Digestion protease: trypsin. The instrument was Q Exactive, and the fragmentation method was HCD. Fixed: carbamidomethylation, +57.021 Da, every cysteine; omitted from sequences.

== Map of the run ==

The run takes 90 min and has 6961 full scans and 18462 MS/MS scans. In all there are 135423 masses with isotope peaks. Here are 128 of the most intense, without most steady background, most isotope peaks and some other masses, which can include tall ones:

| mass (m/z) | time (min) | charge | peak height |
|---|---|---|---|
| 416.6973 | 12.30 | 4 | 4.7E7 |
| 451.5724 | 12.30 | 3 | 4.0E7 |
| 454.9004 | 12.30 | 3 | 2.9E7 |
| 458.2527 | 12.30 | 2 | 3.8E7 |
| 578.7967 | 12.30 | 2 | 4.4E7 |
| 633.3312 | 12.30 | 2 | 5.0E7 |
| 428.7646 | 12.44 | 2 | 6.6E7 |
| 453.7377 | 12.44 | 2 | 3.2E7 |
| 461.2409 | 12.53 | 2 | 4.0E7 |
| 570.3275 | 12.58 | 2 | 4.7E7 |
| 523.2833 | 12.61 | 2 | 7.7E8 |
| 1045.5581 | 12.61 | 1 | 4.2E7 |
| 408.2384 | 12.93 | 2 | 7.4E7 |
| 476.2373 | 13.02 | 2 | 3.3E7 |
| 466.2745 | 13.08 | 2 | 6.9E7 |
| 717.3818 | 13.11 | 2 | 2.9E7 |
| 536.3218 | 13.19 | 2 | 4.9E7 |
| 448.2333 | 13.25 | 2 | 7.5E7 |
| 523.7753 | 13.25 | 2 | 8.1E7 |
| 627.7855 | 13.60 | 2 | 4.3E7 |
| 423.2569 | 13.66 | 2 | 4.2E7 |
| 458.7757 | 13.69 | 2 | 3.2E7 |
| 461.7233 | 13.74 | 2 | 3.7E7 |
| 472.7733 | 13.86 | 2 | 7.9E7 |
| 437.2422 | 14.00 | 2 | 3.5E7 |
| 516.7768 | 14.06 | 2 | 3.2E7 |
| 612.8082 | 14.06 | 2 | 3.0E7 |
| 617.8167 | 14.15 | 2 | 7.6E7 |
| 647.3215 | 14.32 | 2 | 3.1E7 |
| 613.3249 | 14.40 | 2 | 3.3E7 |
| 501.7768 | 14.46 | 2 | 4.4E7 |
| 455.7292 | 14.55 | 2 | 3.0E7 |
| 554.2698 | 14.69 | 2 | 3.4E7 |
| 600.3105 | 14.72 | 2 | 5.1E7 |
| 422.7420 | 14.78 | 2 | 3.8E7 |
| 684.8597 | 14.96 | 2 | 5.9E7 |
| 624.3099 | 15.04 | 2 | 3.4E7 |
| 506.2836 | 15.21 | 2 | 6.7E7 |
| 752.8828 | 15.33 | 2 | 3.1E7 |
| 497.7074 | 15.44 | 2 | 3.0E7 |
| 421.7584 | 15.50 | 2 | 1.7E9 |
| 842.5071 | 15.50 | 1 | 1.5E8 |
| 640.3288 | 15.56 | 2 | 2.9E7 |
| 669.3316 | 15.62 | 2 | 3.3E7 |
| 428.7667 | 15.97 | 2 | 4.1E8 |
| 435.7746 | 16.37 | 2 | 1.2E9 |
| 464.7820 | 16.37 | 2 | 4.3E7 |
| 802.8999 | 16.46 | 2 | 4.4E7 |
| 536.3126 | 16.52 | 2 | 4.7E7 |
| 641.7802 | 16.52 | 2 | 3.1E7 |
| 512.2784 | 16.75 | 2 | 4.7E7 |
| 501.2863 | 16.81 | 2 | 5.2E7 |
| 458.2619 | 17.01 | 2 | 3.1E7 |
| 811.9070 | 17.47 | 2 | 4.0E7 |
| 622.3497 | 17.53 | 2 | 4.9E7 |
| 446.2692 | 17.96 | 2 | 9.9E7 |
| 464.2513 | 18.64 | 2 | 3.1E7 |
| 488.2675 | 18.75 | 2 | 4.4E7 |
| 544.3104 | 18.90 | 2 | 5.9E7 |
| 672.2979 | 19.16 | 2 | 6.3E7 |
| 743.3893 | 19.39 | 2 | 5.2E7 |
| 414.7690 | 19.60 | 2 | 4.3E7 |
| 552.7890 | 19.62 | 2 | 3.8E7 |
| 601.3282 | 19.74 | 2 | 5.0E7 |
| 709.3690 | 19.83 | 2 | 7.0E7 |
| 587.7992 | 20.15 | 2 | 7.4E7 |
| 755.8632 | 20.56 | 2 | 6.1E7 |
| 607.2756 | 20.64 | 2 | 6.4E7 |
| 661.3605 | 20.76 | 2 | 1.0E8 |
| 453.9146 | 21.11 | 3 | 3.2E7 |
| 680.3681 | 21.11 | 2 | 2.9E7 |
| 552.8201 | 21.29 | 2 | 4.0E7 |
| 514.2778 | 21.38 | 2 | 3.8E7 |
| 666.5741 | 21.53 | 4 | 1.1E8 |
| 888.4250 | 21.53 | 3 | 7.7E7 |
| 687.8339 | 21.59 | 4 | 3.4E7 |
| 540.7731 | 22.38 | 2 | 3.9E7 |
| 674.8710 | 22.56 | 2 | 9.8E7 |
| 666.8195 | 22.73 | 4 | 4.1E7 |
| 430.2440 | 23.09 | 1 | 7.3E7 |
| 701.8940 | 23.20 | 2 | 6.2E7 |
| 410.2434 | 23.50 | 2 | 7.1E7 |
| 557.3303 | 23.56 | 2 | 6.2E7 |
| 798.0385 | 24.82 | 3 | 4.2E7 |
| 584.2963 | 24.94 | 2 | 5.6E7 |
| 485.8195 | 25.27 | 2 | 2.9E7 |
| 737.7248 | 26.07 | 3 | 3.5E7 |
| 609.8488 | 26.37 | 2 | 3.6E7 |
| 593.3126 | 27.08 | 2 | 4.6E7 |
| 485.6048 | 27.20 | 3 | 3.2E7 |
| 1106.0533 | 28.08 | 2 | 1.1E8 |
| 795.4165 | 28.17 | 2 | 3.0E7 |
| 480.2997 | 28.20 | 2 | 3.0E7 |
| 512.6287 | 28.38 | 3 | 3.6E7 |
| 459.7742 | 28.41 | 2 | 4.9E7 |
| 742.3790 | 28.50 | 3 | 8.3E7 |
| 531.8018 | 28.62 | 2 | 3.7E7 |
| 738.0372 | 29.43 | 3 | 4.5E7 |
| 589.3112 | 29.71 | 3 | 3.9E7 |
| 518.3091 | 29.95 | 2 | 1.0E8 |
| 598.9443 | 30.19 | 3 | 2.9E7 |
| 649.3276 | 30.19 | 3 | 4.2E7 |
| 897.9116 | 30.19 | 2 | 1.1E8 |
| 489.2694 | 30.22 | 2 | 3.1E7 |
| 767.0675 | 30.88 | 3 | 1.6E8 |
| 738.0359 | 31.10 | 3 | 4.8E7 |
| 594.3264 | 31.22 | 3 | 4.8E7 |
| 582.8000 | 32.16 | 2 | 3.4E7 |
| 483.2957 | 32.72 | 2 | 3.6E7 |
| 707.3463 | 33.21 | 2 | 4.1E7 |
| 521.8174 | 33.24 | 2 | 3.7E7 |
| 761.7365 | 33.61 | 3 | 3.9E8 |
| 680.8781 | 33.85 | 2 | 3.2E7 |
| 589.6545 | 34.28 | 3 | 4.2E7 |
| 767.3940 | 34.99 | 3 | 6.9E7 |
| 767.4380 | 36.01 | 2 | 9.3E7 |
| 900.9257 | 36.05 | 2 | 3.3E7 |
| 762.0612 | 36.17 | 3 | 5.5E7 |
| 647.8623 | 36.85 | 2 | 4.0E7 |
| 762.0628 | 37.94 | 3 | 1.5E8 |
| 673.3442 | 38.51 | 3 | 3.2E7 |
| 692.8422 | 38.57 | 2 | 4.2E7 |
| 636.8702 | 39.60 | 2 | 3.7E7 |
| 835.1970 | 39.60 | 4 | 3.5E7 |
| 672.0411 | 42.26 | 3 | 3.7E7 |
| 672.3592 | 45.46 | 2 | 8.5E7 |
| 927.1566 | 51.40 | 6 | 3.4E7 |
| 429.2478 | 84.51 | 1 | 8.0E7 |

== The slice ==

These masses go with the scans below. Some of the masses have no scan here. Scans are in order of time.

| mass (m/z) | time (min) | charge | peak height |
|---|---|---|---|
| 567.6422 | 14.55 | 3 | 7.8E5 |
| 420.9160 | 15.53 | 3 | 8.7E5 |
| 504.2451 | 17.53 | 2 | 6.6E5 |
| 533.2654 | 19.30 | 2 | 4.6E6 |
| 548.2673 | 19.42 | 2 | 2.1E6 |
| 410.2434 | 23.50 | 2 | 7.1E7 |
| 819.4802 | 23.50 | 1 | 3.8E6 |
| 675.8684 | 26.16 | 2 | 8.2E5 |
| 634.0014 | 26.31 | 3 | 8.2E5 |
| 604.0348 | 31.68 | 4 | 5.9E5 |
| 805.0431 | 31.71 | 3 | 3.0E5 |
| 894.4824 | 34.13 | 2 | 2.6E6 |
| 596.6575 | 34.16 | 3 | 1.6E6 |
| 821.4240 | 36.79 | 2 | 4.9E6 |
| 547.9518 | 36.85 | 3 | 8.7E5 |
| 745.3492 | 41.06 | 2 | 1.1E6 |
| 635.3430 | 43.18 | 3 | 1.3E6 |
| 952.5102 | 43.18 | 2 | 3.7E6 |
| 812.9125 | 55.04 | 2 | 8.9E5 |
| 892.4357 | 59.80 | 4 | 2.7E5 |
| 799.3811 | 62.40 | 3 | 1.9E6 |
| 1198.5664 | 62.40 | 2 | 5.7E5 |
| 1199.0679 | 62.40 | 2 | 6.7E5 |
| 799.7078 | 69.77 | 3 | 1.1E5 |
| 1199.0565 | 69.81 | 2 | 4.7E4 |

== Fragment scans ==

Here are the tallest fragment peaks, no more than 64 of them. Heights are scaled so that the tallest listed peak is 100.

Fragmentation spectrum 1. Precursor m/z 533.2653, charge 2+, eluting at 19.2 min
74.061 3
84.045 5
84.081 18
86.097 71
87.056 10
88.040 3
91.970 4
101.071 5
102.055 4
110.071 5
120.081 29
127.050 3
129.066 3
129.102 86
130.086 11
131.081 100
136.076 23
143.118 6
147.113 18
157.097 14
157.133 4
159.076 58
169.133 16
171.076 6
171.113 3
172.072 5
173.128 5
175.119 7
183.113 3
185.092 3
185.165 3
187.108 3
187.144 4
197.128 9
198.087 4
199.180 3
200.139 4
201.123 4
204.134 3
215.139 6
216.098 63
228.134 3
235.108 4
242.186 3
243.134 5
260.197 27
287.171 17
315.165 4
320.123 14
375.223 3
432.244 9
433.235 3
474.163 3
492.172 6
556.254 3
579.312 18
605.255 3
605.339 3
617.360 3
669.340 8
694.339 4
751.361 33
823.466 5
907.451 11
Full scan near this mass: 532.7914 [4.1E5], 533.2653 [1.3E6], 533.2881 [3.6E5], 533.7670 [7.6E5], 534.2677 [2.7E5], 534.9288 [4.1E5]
Putative peptide: SAGVGDFGDLK [99%]
Annotation: 147.11 is y_1, 260.20 is y_2, 375.22 is y_3, 432.24 is y_4, 579.31 is y_5, 694.34 is y_6, 751.36 is y_7, 907.45 is y_9, 159.08 is b_2, 216.10 is b_3, 315.17 is b_4, 129.10 is y_1-H2O, 130.09 is y_1-NH3, 242.19 is y_2-H2O, 198.09 is b_3-H2O, 131.08 is a_2, 287.17 is a_4, 101.07 is internal AG-CO, 129.07 is internal AG, 157.10 is internal GV, 228.13 is internal AGV, 320.12 is internal GDF, 84.08 is imm(K-NH3), 86.10 is imm(L/I), 88.04 is imm(D), 120.08 is imm(F)

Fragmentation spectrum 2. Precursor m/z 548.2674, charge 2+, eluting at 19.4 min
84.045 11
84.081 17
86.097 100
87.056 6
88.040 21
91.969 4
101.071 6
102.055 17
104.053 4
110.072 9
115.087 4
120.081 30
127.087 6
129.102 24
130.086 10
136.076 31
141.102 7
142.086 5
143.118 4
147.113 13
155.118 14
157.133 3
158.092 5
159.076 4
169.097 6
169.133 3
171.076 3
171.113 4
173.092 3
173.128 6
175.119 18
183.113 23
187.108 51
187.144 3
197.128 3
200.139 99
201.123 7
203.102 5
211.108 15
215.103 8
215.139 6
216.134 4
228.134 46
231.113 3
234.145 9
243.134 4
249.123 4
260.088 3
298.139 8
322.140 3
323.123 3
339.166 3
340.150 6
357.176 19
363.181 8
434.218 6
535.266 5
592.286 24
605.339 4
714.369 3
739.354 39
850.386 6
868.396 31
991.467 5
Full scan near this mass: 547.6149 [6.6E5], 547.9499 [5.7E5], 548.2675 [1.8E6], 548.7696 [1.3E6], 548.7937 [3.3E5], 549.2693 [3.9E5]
Putative peptide: NLEFGTAGMR [99%]
Annotation: 175.12 is y_1, 363.18 is y_3, 434.22 is y_4, 535.27 is y_5, 592.29 is y_6, 739.35 is y_7, 868.40 is y_8, 228.13 is b_2, 357.18 is b_3, 158.09 is y_1-NH3, 850.39 is y_8-H2O, 211.11 is b_2-NH3, 339.17 is b_3-H2O, 340.15 is b_3-NH3, 87.06 is a_1, 200.14 is a_2, 159.08 is internal GT, 173.09 is internal TA, 215.14 is internal LE-CO, 243.13 is internal LE, 84.05 is imm(E-H2O), 86.10 is imm(L/I), 102.06 is imm(E), 104.05 is imm(M), 120.08 is imm(F)

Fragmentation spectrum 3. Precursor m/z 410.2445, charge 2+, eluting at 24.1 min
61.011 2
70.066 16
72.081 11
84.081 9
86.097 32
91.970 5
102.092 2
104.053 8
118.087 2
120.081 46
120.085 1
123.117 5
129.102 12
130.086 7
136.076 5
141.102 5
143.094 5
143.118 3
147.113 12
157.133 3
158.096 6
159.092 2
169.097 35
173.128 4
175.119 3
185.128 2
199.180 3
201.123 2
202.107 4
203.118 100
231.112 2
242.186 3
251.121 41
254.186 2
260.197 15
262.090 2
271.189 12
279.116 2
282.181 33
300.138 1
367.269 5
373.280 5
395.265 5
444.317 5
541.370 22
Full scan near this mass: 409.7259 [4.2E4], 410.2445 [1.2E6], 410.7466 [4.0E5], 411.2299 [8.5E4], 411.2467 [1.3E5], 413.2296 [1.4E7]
Putative peptide: FMPAILK [95%]
Annotation: 147.11 is y_1, 260.20 is y_2, 373.28 is y_3, 444.32 is y_4, 541.37 is y_5, 271.19 is y_5++, 279.12 is b_2, 129.10 is y_1-H2O, 130.09 is y_1-NH3, 242.19 is y_2-H2O, 251.12 is a_2, 141.10 is internal PA-CO, 157.13 is internal AI-CO, 169.10 is internal PA, 185.13 is internal AI, 282.18 is internal PAI, 300.14 is internal MPA, 395.27 is internal PAIL, 70.07 is imm(P), 84.08 is imm(K-NH3), 86.10 is imm(L/I), 104.05 is imm(M), 120.08 is imm(F)

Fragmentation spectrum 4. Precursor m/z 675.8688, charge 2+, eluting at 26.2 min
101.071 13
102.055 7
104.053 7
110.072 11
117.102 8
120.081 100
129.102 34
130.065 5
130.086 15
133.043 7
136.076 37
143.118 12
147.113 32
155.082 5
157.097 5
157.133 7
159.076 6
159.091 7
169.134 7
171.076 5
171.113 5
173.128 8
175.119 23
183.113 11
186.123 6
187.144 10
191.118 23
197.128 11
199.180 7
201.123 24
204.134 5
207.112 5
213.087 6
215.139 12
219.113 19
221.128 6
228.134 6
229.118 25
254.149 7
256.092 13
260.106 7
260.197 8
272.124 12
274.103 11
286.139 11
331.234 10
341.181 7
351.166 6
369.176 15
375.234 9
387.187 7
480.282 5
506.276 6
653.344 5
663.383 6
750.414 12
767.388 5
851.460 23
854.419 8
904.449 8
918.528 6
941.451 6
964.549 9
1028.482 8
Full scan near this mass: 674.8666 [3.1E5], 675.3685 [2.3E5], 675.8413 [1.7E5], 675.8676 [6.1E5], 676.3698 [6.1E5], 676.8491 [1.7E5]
Putative peptide: none found

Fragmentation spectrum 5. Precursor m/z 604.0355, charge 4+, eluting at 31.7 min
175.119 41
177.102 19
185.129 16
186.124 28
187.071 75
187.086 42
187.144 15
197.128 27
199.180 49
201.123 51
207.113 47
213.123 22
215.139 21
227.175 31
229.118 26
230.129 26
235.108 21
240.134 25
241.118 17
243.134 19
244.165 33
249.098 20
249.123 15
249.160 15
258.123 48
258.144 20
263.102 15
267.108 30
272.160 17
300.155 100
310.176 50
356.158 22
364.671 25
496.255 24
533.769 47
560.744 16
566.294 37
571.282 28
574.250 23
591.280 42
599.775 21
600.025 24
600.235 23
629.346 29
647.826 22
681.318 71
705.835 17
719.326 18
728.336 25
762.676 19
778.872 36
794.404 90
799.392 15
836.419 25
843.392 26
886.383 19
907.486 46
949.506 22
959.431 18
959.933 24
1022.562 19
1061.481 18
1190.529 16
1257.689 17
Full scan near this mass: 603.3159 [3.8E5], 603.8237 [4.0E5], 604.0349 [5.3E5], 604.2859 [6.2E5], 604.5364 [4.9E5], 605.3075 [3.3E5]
Putative peptide: KEGFEHEFDIDALRDDWYK [90%]
Annotation: 310.18 is y_2, 496.26 is y_3, 533.77 is y_8++, 647.83 is y_10++, 778.87 is y_12++, 843.39 is y_13++, 719.33 is y_17+++, 258.14 is b_2, 591.28 is b_5, 728.34 is b_6, 364.67 is b_6++, 959.43 is b_16++, 240.13 is b_2-H2O, 241.12 is b_2-NH3, 574.25 is b_5-NH3, 356.16 is b_6-NH3++, 599.78 is parent-NH3++++, 300.16 is internal IDA, 600.03 is parent-NH3++++ iso1, 959.93 is b_16++ iso1

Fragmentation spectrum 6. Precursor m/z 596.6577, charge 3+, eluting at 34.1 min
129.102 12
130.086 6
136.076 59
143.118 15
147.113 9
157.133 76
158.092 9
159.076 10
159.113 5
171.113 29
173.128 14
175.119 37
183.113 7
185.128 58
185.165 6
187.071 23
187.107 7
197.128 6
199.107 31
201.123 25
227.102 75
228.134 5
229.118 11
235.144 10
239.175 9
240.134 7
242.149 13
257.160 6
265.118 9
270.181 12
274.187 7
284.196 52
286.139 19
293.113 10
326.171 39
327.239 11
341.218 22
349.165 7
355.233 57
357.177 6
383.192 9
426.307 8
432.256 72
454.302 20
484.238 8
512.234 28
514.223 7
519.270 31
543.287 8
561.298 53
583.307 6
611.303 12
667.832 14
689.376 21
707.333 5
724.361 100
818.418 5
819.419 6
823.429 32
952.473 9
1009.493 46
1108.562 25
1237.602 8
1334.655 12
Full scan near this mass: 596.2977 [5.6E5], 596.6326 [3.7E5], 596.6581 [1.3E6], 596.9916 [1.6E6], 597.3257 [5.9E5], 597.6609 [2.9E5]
Putative peptide: AIVAVPEVGEVYEGTVR [99%]
Annotation: 175.12 is y_1, 274.19 is y_2, 432.26 is y_4, 561.30 is y_5, 724.36 is y_6, 823.43 is y_7, 952.47 is y_8, 1009.49 is y_9, 1108.56 is y_10, 1237.60 is y_11, 1334.66 is y_12, 667.83 is y_12++, 185.13 is b_2, 284.20 is b_3, 355.23 is b_4, 454.30 is b_5, 158.09 is y_1-NH3, 257.16 is y_2-NH3, 543.29 is y_5-H2O, 707.33 is y_6-NH3, 157.13 is a_2, 327.24 is a_4, 426.31 is a_5, 143.12 is internal VA-CO, 159.08 is internal GT, 171.11 is internal VA, 173.13 is internal TV-CO, 183.11 is internal TV-H2O, 187.07 is internal GE, 197.13 is internal VP, 199.11 is internal PE-CO, 201.12 is internal TV, 227.10 is internal PE, 229.12 is internal EV, 265.12 is internal YE-CO, 270.18 is internal VAV, 286.14 is internal EVG, 293.11 is internal YE, 326.17 is internal VPE, 383.19 is internal PEVG, 512.23 is internal PEVGE, 611.30 is internal PEVGEV, 136.08 is imm(Y)

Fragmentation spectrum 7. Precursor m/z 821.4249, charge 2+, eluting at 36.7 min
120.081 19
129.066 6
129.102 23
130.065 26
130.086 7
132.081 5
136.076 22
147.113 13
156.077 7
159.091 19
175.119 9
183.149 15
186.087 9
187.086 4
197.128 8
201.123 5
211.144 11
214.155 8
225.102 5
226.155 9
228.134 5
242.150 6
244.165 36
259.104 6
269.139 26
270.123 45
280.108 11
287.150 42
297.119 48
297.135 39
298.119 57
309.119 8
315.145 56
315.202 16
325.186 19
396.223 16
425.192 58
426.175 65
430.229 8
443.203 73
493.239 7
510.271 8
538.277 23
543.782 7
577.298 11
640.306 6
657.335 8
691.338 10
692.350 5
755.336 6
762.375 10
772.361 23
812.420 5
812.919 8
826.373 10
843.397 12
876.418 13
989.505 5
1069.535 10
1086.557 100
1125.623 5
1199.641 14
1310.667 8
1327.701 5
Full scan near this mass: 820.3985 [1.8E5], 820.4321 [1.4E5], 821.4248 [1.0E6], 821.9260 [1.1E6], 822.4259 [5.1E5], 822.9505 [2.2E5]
Putative peptide: QWQIPLNANFDAPK [99%]
Annotation: 147.11 is y_1, 244.17 is y_2, 315.20 is y_3, 430.23 is y_4, 577.30 is y_5, 691.34 is y_6, 762.38 is y_7, 876.42 is y_8, 989.51 is y_9, 1086.56 is y_10, 543.78 is y_10++, 1199.64 is y_11, 1327.70 is y_12, 315.15 is b_2, 443.20 is b_3, 129.10 is y_1-H2O, 130.09 is y_1-NH3, 226.16 is y_2-H2O, 1069.54 is y_10-NH3, 1310.67 is y_12-NH3, 297.14 is b_2-H2O, 298.12 is b_2-NH3, 425.19 is b_3-H2O, 426.18 is b_3-NH3, 538.28 is b_4-H2O, 287.15 is a_2, 812.42 is parent-H2O++, 183.15 is internal IP-CO, 186.09 is internal NA, 211.14 is internal IP, 214.16 is internal QI-CO, 228.13 is internal LN, 242.15 is internal QI, 325.19 is internal PLN, 396.22 is internal PLNA, 657.34 is internal PLNANF, 120.08 is imm(F), 159.09 is imm(W), 812.92 is parent-H2O++ iso1

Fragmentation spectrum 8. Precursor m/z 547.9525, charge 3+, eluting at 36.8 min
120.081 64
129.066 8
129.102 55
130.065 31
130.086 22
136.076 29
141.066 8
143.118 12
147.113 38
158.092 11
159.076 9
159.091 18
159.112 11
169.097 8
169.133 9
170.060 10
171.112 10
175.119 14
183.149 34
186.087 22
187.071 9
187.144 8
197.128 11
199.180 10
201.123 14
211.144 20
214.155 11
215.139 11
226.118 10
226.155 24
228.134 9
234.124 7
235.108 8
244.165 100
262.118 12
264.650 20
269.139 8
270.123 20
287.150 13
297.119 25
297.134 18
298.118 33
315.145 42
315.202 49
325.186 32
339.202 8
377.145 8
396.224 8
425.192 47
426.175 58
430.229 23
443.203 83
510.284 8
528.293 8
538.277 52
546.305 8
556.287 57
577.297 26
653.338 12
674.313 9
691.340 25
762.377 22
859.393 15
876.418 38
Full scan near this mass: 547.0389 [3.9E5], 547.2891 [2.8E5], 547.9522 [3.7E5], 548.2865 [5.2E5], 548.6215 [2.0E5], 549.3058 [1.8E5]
Same neutral mass as scan 7, in a different charge state and at about the same time. The peaks in common include scan 7's y_1, y_2, y_3, y_4, y_5, y_6, y_7 and y_8.
Putative peptide: QWQIPLNANFDAPK [99%]
Annotation: 147.11 is y_1, 244.17 is y_2, 315.20 is y_3, 430.23 is y_4, 577.30 is y_5, 691.34 is y_6, 762.38 is y_7, 876.42 is y_8, 315.15 is b_2, 443.20 is b_3, 556.29 is b_4, 653.34 is b_5, 129.10 is y_1-H2O, 130.09 is y_1-NH3, 226.16 is y_2-H2O, 674.31 is y_6-NH3, 859.39 is y_8-NH3, 297.13 is b_2-H2O, 298.12 is b_2-NH3, 425.19 is b_3-H2O, 426.18 is b_3-NH3, 538.28 is b_4-H2O, 287.15 is a_2, 528.29 is a_4, 158.09 is internal NA-CO, 159.08 is internal DA-CO, 169.10 is internal AP, 183.15 is internal IP-CO, 186.09 is internal NA, 187.07 is internal DA, 211.14 is internal IP, 228.13 is internal LN, 234.12 is internal NF-CO, 262.12 is internal NF, 325.19 is internal PLN, 339.20 is internal QIP, 377.15 is internal NFD, 396.22 is internal PLNA, 120.08 is imm(F), 159.09 is imm(W)

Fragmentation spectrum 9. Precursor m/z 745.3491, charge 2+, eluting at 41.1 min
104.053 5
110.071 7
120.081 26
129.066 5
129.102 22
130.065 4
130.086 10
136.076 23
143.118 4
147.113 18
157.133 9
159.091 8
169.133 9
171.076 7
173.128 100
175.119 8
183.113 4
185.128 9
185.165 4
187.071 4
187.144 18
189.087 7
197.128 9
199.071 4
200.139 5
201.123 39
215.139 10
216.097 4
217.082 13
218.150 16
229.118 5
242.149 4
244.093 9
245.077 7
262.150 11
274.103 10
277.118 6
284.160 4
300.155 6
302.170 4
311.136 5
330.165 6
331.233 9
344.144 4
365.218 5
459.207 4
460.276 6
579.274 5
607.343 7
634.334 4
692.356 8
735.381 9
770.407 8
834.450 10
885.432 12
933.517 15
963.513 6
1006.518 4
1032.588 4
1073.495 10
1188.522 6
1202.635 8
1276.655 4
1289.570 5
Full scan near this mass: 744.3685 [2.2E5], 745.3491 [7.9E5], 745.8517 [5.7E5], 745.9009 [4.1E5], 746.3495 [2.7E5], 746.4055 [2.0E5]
Putative peptide: SLTDGMDYFELAK [99%]
Annotation: 147.11 is y_1, 218.15 is y_2, 331.23 is y_3, 460.28 is y_4, 607.34 is y_5, 770.41 is y_6, 885.43 is y_7, 1073.50 is y_9, 1188.52 is y_10, 1289.57 is y_11, 201.12 is b_2, 302.17 is b_3, 129.10 is y_1-H2O, 130.09 is y_1-NH3, 200.14 is y_2-H2O, 183.11 is b_2-H2O, 284.16 is b_3-H2O, 173.13 is a_2, 157.13 is internal LA-CO, 185.13 is internal LA, 187.14 is internal LT-CO, 189.09 is internal TD-CO, 197.13 is internal LT-H2O, 199.07 is internal TD-H2O, 215.14 is internal LT, 217.08 is internal TD, 274.10 is internal TDG, 277.12 is internal FE, 311.14 is internal YF, 330.17 is internal LTD, 104.05 is imm(M), 120.08 is imm(F), 136.08 is imm(Y)

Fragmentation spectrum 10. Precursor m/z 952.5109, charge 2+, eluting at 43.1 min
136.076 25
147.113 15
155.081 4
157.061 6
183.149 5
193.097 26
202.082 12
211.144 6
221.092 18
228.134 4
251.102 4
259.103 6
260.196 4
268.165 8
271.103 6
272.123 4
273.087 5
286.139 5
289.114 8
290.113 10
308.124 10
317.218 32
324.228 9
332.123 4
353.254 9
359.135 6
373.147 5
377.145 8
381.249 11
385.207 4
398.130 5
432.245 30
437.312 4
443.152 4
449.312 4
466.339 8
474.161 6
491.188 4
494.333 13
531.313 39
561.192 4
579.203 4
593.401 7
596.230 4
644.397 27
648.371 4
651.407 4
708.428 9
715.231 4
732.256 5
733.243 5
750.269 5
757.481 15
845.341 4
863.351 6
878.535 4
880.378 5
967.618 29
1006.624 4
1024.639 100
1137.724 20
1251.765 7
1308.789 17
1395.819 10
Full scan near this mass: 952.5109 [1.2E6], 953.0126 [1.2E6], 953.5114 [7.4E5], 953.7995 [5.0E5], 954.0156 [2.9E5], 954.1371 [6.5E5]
Putative peptide: GYSSNSGNIGPLLIVDGLK [99%]
Annotation: 147.11 is y_1, 260.20 is y_2, 317.22 is y_3, 432.25 is y_4, 531.31 is y_5, 644.40 is y_6, 757.48 is y_7, 967.62 is y_9, 1024.64 is y_10, 1137.72 is y_11, 1251.77 is y_12, 1308.79 is y_13, 1395.82 is y_14, 221.09 is b_2, 308.12 is b_3, 596.23 is b_6, 880.38 is b_9, 1006.62 is y_10-H2O, 290.11 is b_3-H2O, 377.15 is b_4-H2O, 491.19 is b_5-H2O, 579.20 is b_6-NH3, 750.27 is b_8-NH3, 863.35 is b_9-NH3, 193.10 is a_2, 155.08 is internal GP, 183.15 is internal PL-CO, 202.08 is internal SN, 211.14 is internal PL, 228.13 is internal NI, 251.10 is internal YS, 259.10 is internal NSG, 268.17 is internal IGP, 271.10 is internal SSN-H2O, 272.12 is internal VDG, 286.14 is internal DGL, 289.11 is internal SSN, 324.23 is internal PLL, 373.15 is internal NSGN, 381.25 is internal IGPL, 385.21 is internal IVDG, 437.31 is internal PLLI, 651.41 is internal PLLIVD, 136.08 is imm(Y)

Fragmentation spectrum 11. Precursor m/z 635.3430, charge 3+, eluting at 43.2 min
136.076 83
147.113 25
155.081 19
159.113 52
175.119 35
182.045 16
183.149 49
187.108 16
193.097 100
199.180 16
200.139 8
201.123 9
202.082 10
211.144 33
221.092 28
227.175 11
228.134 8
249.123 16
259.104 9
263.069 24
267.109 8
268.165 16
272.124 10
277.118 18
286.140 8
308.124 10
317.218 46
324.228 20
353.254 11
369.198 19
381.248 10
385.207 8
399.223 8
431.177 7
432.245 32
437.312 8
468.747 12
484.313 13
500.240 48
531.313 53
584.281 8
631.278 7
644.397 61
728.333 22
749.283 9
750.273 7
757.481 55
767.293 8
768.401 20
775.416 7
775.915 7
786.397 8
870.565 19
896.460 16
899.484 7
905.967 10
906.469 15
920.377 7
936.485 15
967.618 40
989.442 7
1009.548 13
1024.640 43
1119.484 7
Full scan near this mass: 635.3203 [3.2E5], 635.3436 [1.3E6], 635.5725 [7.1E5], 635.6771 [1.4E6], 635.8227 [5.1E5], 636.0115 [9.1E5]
Same neutral mass as scan 10, at another charge and at about the same time. Recurring here: scan 10's y_1, y_3, y_4, y_5, y_6, y_7, y_9 and y_10.
Putative peptide: GYSSNSGNIGPLLIVDGLK [99%]
Annotation: 147.11 is y_1, 317.22 is y_3, 159.11 is y_3++, 432.25 is y_4, 531.31 is y_5, 644.40 is y_6, 757.48 is y_7, 870.57 is y_8, 967.62 is y_9, 484.31 is y_9++, 1024.64 is y_10, 221.09 is b_2, 308.12 is b_3, 767.29 is b_8, 749.28 is b_8-H2O, 750.27 is b_8-NH3, 920.38 is b_10-NH3, 193.10 is a_2, 155.08 is internal GP, 183.15 is internal PL-CO, 199.18 is internal LL-CO, 200.14 is internal NI-CO, 202.08 is internal SN, 211.14 is internal PL, 227.18 is internal LL, 228.13 is internal NI, 259.10 is internal NSG, 268.17 is internal IGP, 272.12 is internal VDG, 286.14 is internal DGL, 324.23 is internal PLL, 381.25 is internal IGPL, 385.21 is internal IVDG, 437.31 is internal PLLI, 136.08 is imm(Y)

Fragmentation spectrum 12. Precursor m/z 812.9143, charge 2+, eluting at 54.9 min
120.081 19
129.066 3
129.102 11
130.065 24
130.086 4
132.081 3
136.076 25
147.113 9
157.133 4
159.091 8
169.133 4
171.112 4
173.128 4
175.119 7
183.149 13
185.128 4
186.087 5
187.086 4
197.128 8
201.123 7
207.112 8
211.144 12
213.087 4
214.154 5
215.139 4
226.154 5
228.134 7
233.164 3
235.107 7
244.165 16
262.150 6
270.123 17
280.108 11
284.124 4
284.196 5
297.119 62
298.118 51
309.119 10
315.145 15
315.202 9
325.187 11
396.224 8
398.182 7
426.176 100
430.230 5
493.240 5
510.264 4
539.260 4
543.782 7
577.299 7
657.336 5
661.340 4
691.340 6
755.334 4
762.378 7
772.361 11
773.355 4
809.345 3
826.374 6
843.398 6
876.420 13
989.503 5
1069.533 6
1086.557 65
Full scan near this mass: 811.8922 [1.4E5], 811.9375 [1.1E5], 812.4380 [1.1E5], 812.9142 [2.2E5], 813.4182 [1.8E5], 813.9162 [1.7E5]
Relative to scan 7, the neutral mass is about 17.02 Da lighter. The peaks in common include that scan's y_4, y_5, y_6, y_7, y_8, y_9, y_10 and y_10++. Shifted by that mass: scan 7's b_2 to 298.12, b_3 to 426.18.
Putative peptide: (-17.03)-QWQIPLNANFDAPK [99%]
Annotation: 147.11 is y_1, 244.17 is y_2, 315.20 is y_3, 430.23 is y_4, 577.30 is y_5, 691.34 is y_6, 762.38 is y_7, 876.42 is y_8, 989.50 is y_9, 1086.56 is y_10, 543.78 is y_10++, 298.12 is b_2, 426.18 is b_3, 539.26 is b_4, 129.10 is y_1-H2O, 130.09 is y_1-NH3, 226.15 is y_2-H2O, 1069.53 is y_10-NH3, 280.11 is b_2-H2O, 270.12 is a_2, 398.18 is a_3, 183.15 is internal IP-CO, 186.09 is internal NA, 211.14 is internal IP, 228.13 is internal LN, 284.12 is internal DAP, 315.15 is internal WQ, 325.19 is internal PLN, 396.22 is internal PLNA, 510.26 is internal PLNAN, 657.34 is internal PLNANF, 120.08 is imm(F), 159.09 is imm(W)

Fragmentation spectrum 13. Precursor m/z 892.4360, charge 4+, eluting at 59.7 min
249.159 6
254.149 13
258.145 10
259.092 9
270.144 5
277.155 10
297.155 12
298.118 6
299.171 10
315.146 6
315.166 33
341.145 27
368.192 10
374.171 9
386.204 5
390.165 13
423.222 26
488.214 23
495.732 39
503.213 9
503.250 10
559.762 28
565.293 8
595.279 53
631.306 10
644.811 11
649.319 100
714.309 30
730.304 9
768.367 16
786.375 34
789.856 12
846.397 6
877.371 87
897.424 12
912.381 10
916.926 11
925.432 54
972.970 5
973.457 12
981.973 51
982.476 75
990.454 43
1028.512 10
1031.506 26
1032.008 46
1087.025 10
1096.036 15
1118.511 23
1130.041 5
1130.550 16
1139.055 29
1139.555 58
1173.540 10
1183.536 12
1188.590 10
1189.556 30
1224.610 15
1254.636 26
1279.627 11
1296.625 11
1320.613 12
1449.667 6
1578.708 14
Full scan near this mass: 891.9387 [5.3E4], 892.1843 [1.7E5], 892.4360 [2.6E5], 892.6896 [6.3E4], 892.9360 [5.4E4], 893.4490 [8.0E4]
Putative peptide: FPNEPEYIQAVSQVLGTIEEEYNKHPEFEK as its M+2 isotope [80%]; else FPNEPEYIQAVSQ(+0.98)VLGTIEEEYNKHPEFEK as its M+1 isotope [15%]
The 1 Da shift has two readings: isotope or deamidation.
Annotation under the best match: 423.22 is y_3, 649.32 is y_5, 786.38 is y_6, 1028.51 is y_8, 1320.61 is y_10, 1449.67 is y_11, 1578.71 is y_12, 789.86 is y_12++, 846.40 is y_13++, 925.43 is y_15++, 981.97 is y_16++, 1031.51 is y_17++, 1139.06 is y_19++, 1188.59 is y_20++, 488.21 is b_4, 714.31 is b_6, 877.37 is b_7, 990.45 is b_8, 1118.51 is b_9, 1189.56 is b_10, 258.15 is y_2-H2O, 631.31 is y_5-H2O, 768.37 is y_6-H2O, 916.93 is y_15-NH3++, 972.97 is y_16-H2O++, 973.46 is y_16-NH3++, 1087.03 is y_18-NH3++, 1130.04 is y_19-H2O++, 1130.55 is y_19-NH3++, 1279.63 is y_22-NH3++, 249.16 is internal YI-CO, 259.09 is internal EE, 277.16 is internal YI, 297.16 is internal VSQ-H2O, 299.17 is internal QAV, 315.17 is internal VSQ, 341.15 is internal PNE, 374.17 is internal PEF, 386.20 is internal QAVS, 390.17 is internal PEY, 503.21 is internal PEFE, 503.25 is internal PEYI, 730.30 is internal PNEPEY, 982.48 is y_16++ iso1, 1032.01 is y_17++ iso1, 1139.56 is y_19++ iso1

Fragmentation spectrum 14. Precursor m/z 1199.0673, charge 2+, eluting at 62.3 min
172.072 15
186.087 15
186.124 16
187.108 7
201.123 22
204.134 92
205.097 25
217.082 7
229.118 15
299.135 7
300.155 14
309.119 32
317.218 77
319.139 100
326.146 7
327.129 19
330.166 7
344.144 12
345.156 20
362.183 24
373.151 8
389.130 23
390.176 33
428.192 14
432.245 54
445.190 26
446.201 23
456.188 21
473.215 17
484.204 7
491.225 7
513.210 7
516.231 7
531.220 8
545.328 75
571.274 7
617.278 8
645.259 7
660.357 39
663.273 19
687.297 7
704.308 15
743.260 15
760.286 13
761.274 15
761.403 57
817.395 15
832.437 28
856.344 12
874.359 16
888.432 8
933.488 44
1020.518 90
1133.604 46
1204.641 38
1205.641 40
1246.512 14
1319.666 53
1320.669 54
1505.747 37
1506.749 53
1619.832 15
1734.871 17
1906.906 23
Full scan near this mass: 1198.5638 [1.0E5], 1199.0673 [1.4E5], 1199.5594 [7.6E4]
Putative peptide: FGNATGDDLWDALSTATDLDIGK as its M+1 isotope [99%]
Annotation: 204.13 is y_2, 317.22 is y_3, 432.25 is y_4, 545.33 is y_5, 660.36 is y_6, 761.40 is y_7, 832.44 is y_8, 933.49 is y_9, 1020.52 is y_10, 1133.60 is y_11, 1204.64 is y_12, 1319.67 is y_13, 1505.75 is y_14, 205.10 is b_2, 319.14 is b_3, 390.18 is b_4, 491.23 is b_5, 663.27 is b_7, 186.12 is y_2-H2O, 187.11 is y_2-NH3, 373.15 is b_4-NH3, 473.22 is b_5-H2O, 531.22 is b_6-NH3, 645.26 is b_7-H2O, 760.29 is b_8-H2O, 761.27 is b_8-NH3, 874.36 is b_9-NH3, 362.18 is a_4, 172.07 is internal GN, 186.09 is internal NA, 201.12 is internal LS, 217.08 is internal TD, 229.12 is internal DL, 300.16 is internal DAL, 330.17 is internal TDL, 344.14 is internal DDL, 389.13 is internal TGDD, 445.19 is internal TDLD, 1205.64 is y_12 iso1, 1320.67 is y_13 iso1, 1506.75 is y_14 iso1

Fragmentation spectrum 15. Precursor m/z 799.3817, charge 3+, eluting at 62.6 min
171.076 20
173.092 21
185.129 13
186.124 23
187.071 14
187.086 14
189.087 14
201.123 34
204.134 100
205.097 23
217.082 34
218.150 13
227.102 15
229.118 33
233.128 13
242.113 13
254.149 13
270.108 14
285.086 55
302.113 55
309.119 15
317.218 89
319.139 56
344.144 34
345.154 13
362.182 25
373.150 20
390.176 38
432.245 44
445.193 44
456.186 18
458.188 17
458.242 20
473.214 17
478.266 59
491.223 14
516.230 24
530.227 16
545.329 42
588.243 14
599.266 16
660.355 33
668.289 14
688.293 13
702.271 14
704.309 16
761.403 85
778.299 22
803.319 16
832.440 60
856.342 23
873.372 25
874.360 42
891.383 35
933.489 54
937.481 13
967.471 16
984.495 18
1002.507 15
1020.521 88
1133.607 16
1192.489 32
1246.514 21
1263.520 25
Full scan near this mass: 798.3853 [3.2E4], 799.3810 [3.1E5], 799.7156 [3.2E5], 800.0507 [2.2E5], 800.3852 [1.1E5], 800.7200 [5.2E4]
Putative peptide: FGNATGDDLWDALSTATDLDIGK [99%]
Annotation: 204.13 is y_2, 317.22 is y_3, 432.25 is y_4, 545.33 is y_5, 660.36 is y_6, 761.40 is y_7, 832.44 is y_8, 933.49 is y_9, 1020.52 is y_10, 1133.61 is y_11, 205.10 is b_2, 319.14 is b_3, 390.18 is b_4, 491.22 is b_5, 778.30 is b_8, 891.38 is b_9, 1192.49 is b_11, 1263.52 is b_12, 186.12 is y_2-H2O, 458.24 is y_9-H2O++, 1002.51 is y_10-H2O, 187.09 is b_2-H2O, 302.11 is b_3-NH3, 373.15 is b_4-NH3, 473.21 is b_5-H2O, 873.37 is b_9-H2O, 874.36 is b_9-NH3, 362.18 is a_4, 171.08 is internal ST-H2O, 173.09 is internal AT, 185.13 is internal AL, 187.07 is internal DA, 189.09 is internal ST, 201.12 is internal LS, 217.08 is internal TD, 229.12 is internal DL, 344.14 is internal DDL, 445.19 is internal TDLD, 530.23 is internal DDLW

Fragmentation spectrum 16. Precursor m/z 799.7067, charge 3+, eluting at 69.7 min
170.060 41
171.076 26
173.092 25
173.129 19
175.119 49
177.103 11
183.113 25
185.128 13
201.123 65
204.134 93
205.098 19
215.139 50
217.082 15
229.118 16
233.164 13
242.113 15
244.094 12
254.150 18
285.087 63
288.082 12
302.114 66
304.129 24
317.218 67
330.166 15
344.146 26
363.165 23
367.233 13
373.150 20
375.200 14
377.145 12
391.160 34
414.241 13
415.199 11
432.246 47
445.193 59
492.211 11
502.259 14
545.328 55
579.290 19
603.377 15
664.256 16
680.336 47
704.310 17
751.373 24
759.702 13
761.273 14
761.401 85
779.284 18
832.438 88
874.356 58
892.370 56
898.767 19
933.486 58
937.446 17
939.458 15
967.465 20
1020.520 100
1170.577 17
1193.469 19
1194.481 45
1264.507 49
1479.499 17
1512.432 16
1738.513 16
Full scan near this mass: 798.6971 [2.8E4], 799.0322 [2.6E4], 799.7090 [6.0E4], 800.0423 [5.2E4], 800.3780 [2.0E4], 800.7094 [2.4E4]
Against scan 15, this peptide measures about 0.97 Da heavier. Shared peaks include scan 15's y_2, y_3, y_4, y_5, y_7, y_8, y_9 and y_10. Shifted by that mass: that scan's b_4 to 391.16, b_5 to 492.21, b_8 to 779.28, b_9 to 892.37, b_11 to 1193.47.
Putative peptide: FGN(+0.98)ATGDDLWDALSTATDLDIGK [95%]
Annotation: 204.13 is y_2, 317.22 is y_3, 432.25 is y_4, 545.33 is y_5, 761.40 is y_7, 832.44 is y_8, 933.49 is y_9, 1020.52 is y_10, 205.10 is b_2, 391.16 is b_4, 492.21 is b_5, 664.26 is b_7, 779.28 is b_8, 892.37 is b_9, 1193.47 is b_11, 1264.51 is b_12, 302.11 is b_3-H2O, 373.15 is b_4-H2O, 761.27 is b_8-H2O, 874.36 is b_9-H2O, 177.10 is a_2, 363.17 is a_4, 173.09 is internal AT, 173.13 is internal LS-CO, 183.11 is internal LS-H2O, 185.13 is internal AL, 201.12 is internal LS, 217.08 is internal TD, 229.12 is internal DL, 244.09 is internal GN(+0.98)A, 288.08 is internal GDD, 330.17 is internal TDL, 344.15 is internal DDL, 415.20 is internal DLW, 445.19 is internal TDLD

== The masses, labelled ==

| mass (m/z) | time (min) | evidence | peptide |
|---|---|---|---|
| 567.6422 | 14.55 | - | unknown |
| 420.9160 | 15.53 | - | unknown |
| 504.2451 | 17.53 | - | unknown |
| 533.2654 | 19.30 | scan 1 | SAGVGDFGDLK |
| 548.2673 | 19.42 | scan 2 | NLEFGTAGMR |
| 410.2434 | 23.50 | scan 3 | FMPAILK |
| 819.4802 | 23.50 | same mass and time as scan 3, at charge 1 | FMPAILK |
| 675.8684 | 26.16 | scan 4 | unknown |
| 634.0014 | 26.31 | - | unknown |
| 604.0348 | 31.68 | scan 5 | KEGFEHEFDIDALRDDWYK |
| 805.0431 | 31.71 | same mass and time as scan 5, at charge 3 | KEGFEHEFDIDALRDDWYK |
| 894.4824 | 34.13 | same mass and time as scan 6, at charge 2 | AIVAVPEVGEVYEGTVR |
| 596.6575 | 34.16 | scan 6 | AIVAVPEVGEVYEGTVR |
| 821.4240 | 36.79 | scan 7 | QWQIPLNANFDAPK |
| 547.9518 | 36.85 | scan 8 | QWQIPLNANFDAPK |
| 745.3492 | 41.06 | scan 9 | SLTDGMDYFELAK |
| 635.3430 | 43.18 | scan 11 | GYSSNSGNIGPLLIVDGLK |
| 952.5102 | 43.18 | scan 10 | GYSSNSGNIGPLLIVDGLK |
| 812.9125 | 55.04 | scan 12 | (-17.03)-QWQIPLNANFDAPK |
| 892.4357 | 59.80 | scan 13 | FPNEPEYIQAVSQVLGTIEEEYNKHPEFEK as its M+2 isotope (uncertain) |
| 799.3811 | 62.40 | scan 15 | FGNATGDDLWDALSTATDLDIGK |
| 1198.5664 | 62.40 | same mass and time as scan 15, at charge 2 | FGNATGDDLWDALSTATDLDIGK |
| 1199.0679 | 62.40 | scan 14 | FGNATGDDLWDALSTATDLDIGK as its M+1 isotope |
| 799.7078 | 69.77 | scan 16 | FGN(+0.98)ATGDDLWDALSTATDLDIGK |
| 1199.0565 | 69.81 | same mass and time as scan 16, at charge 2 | FGN(+0.98)ATGDDLWDALSTATDLDIGK |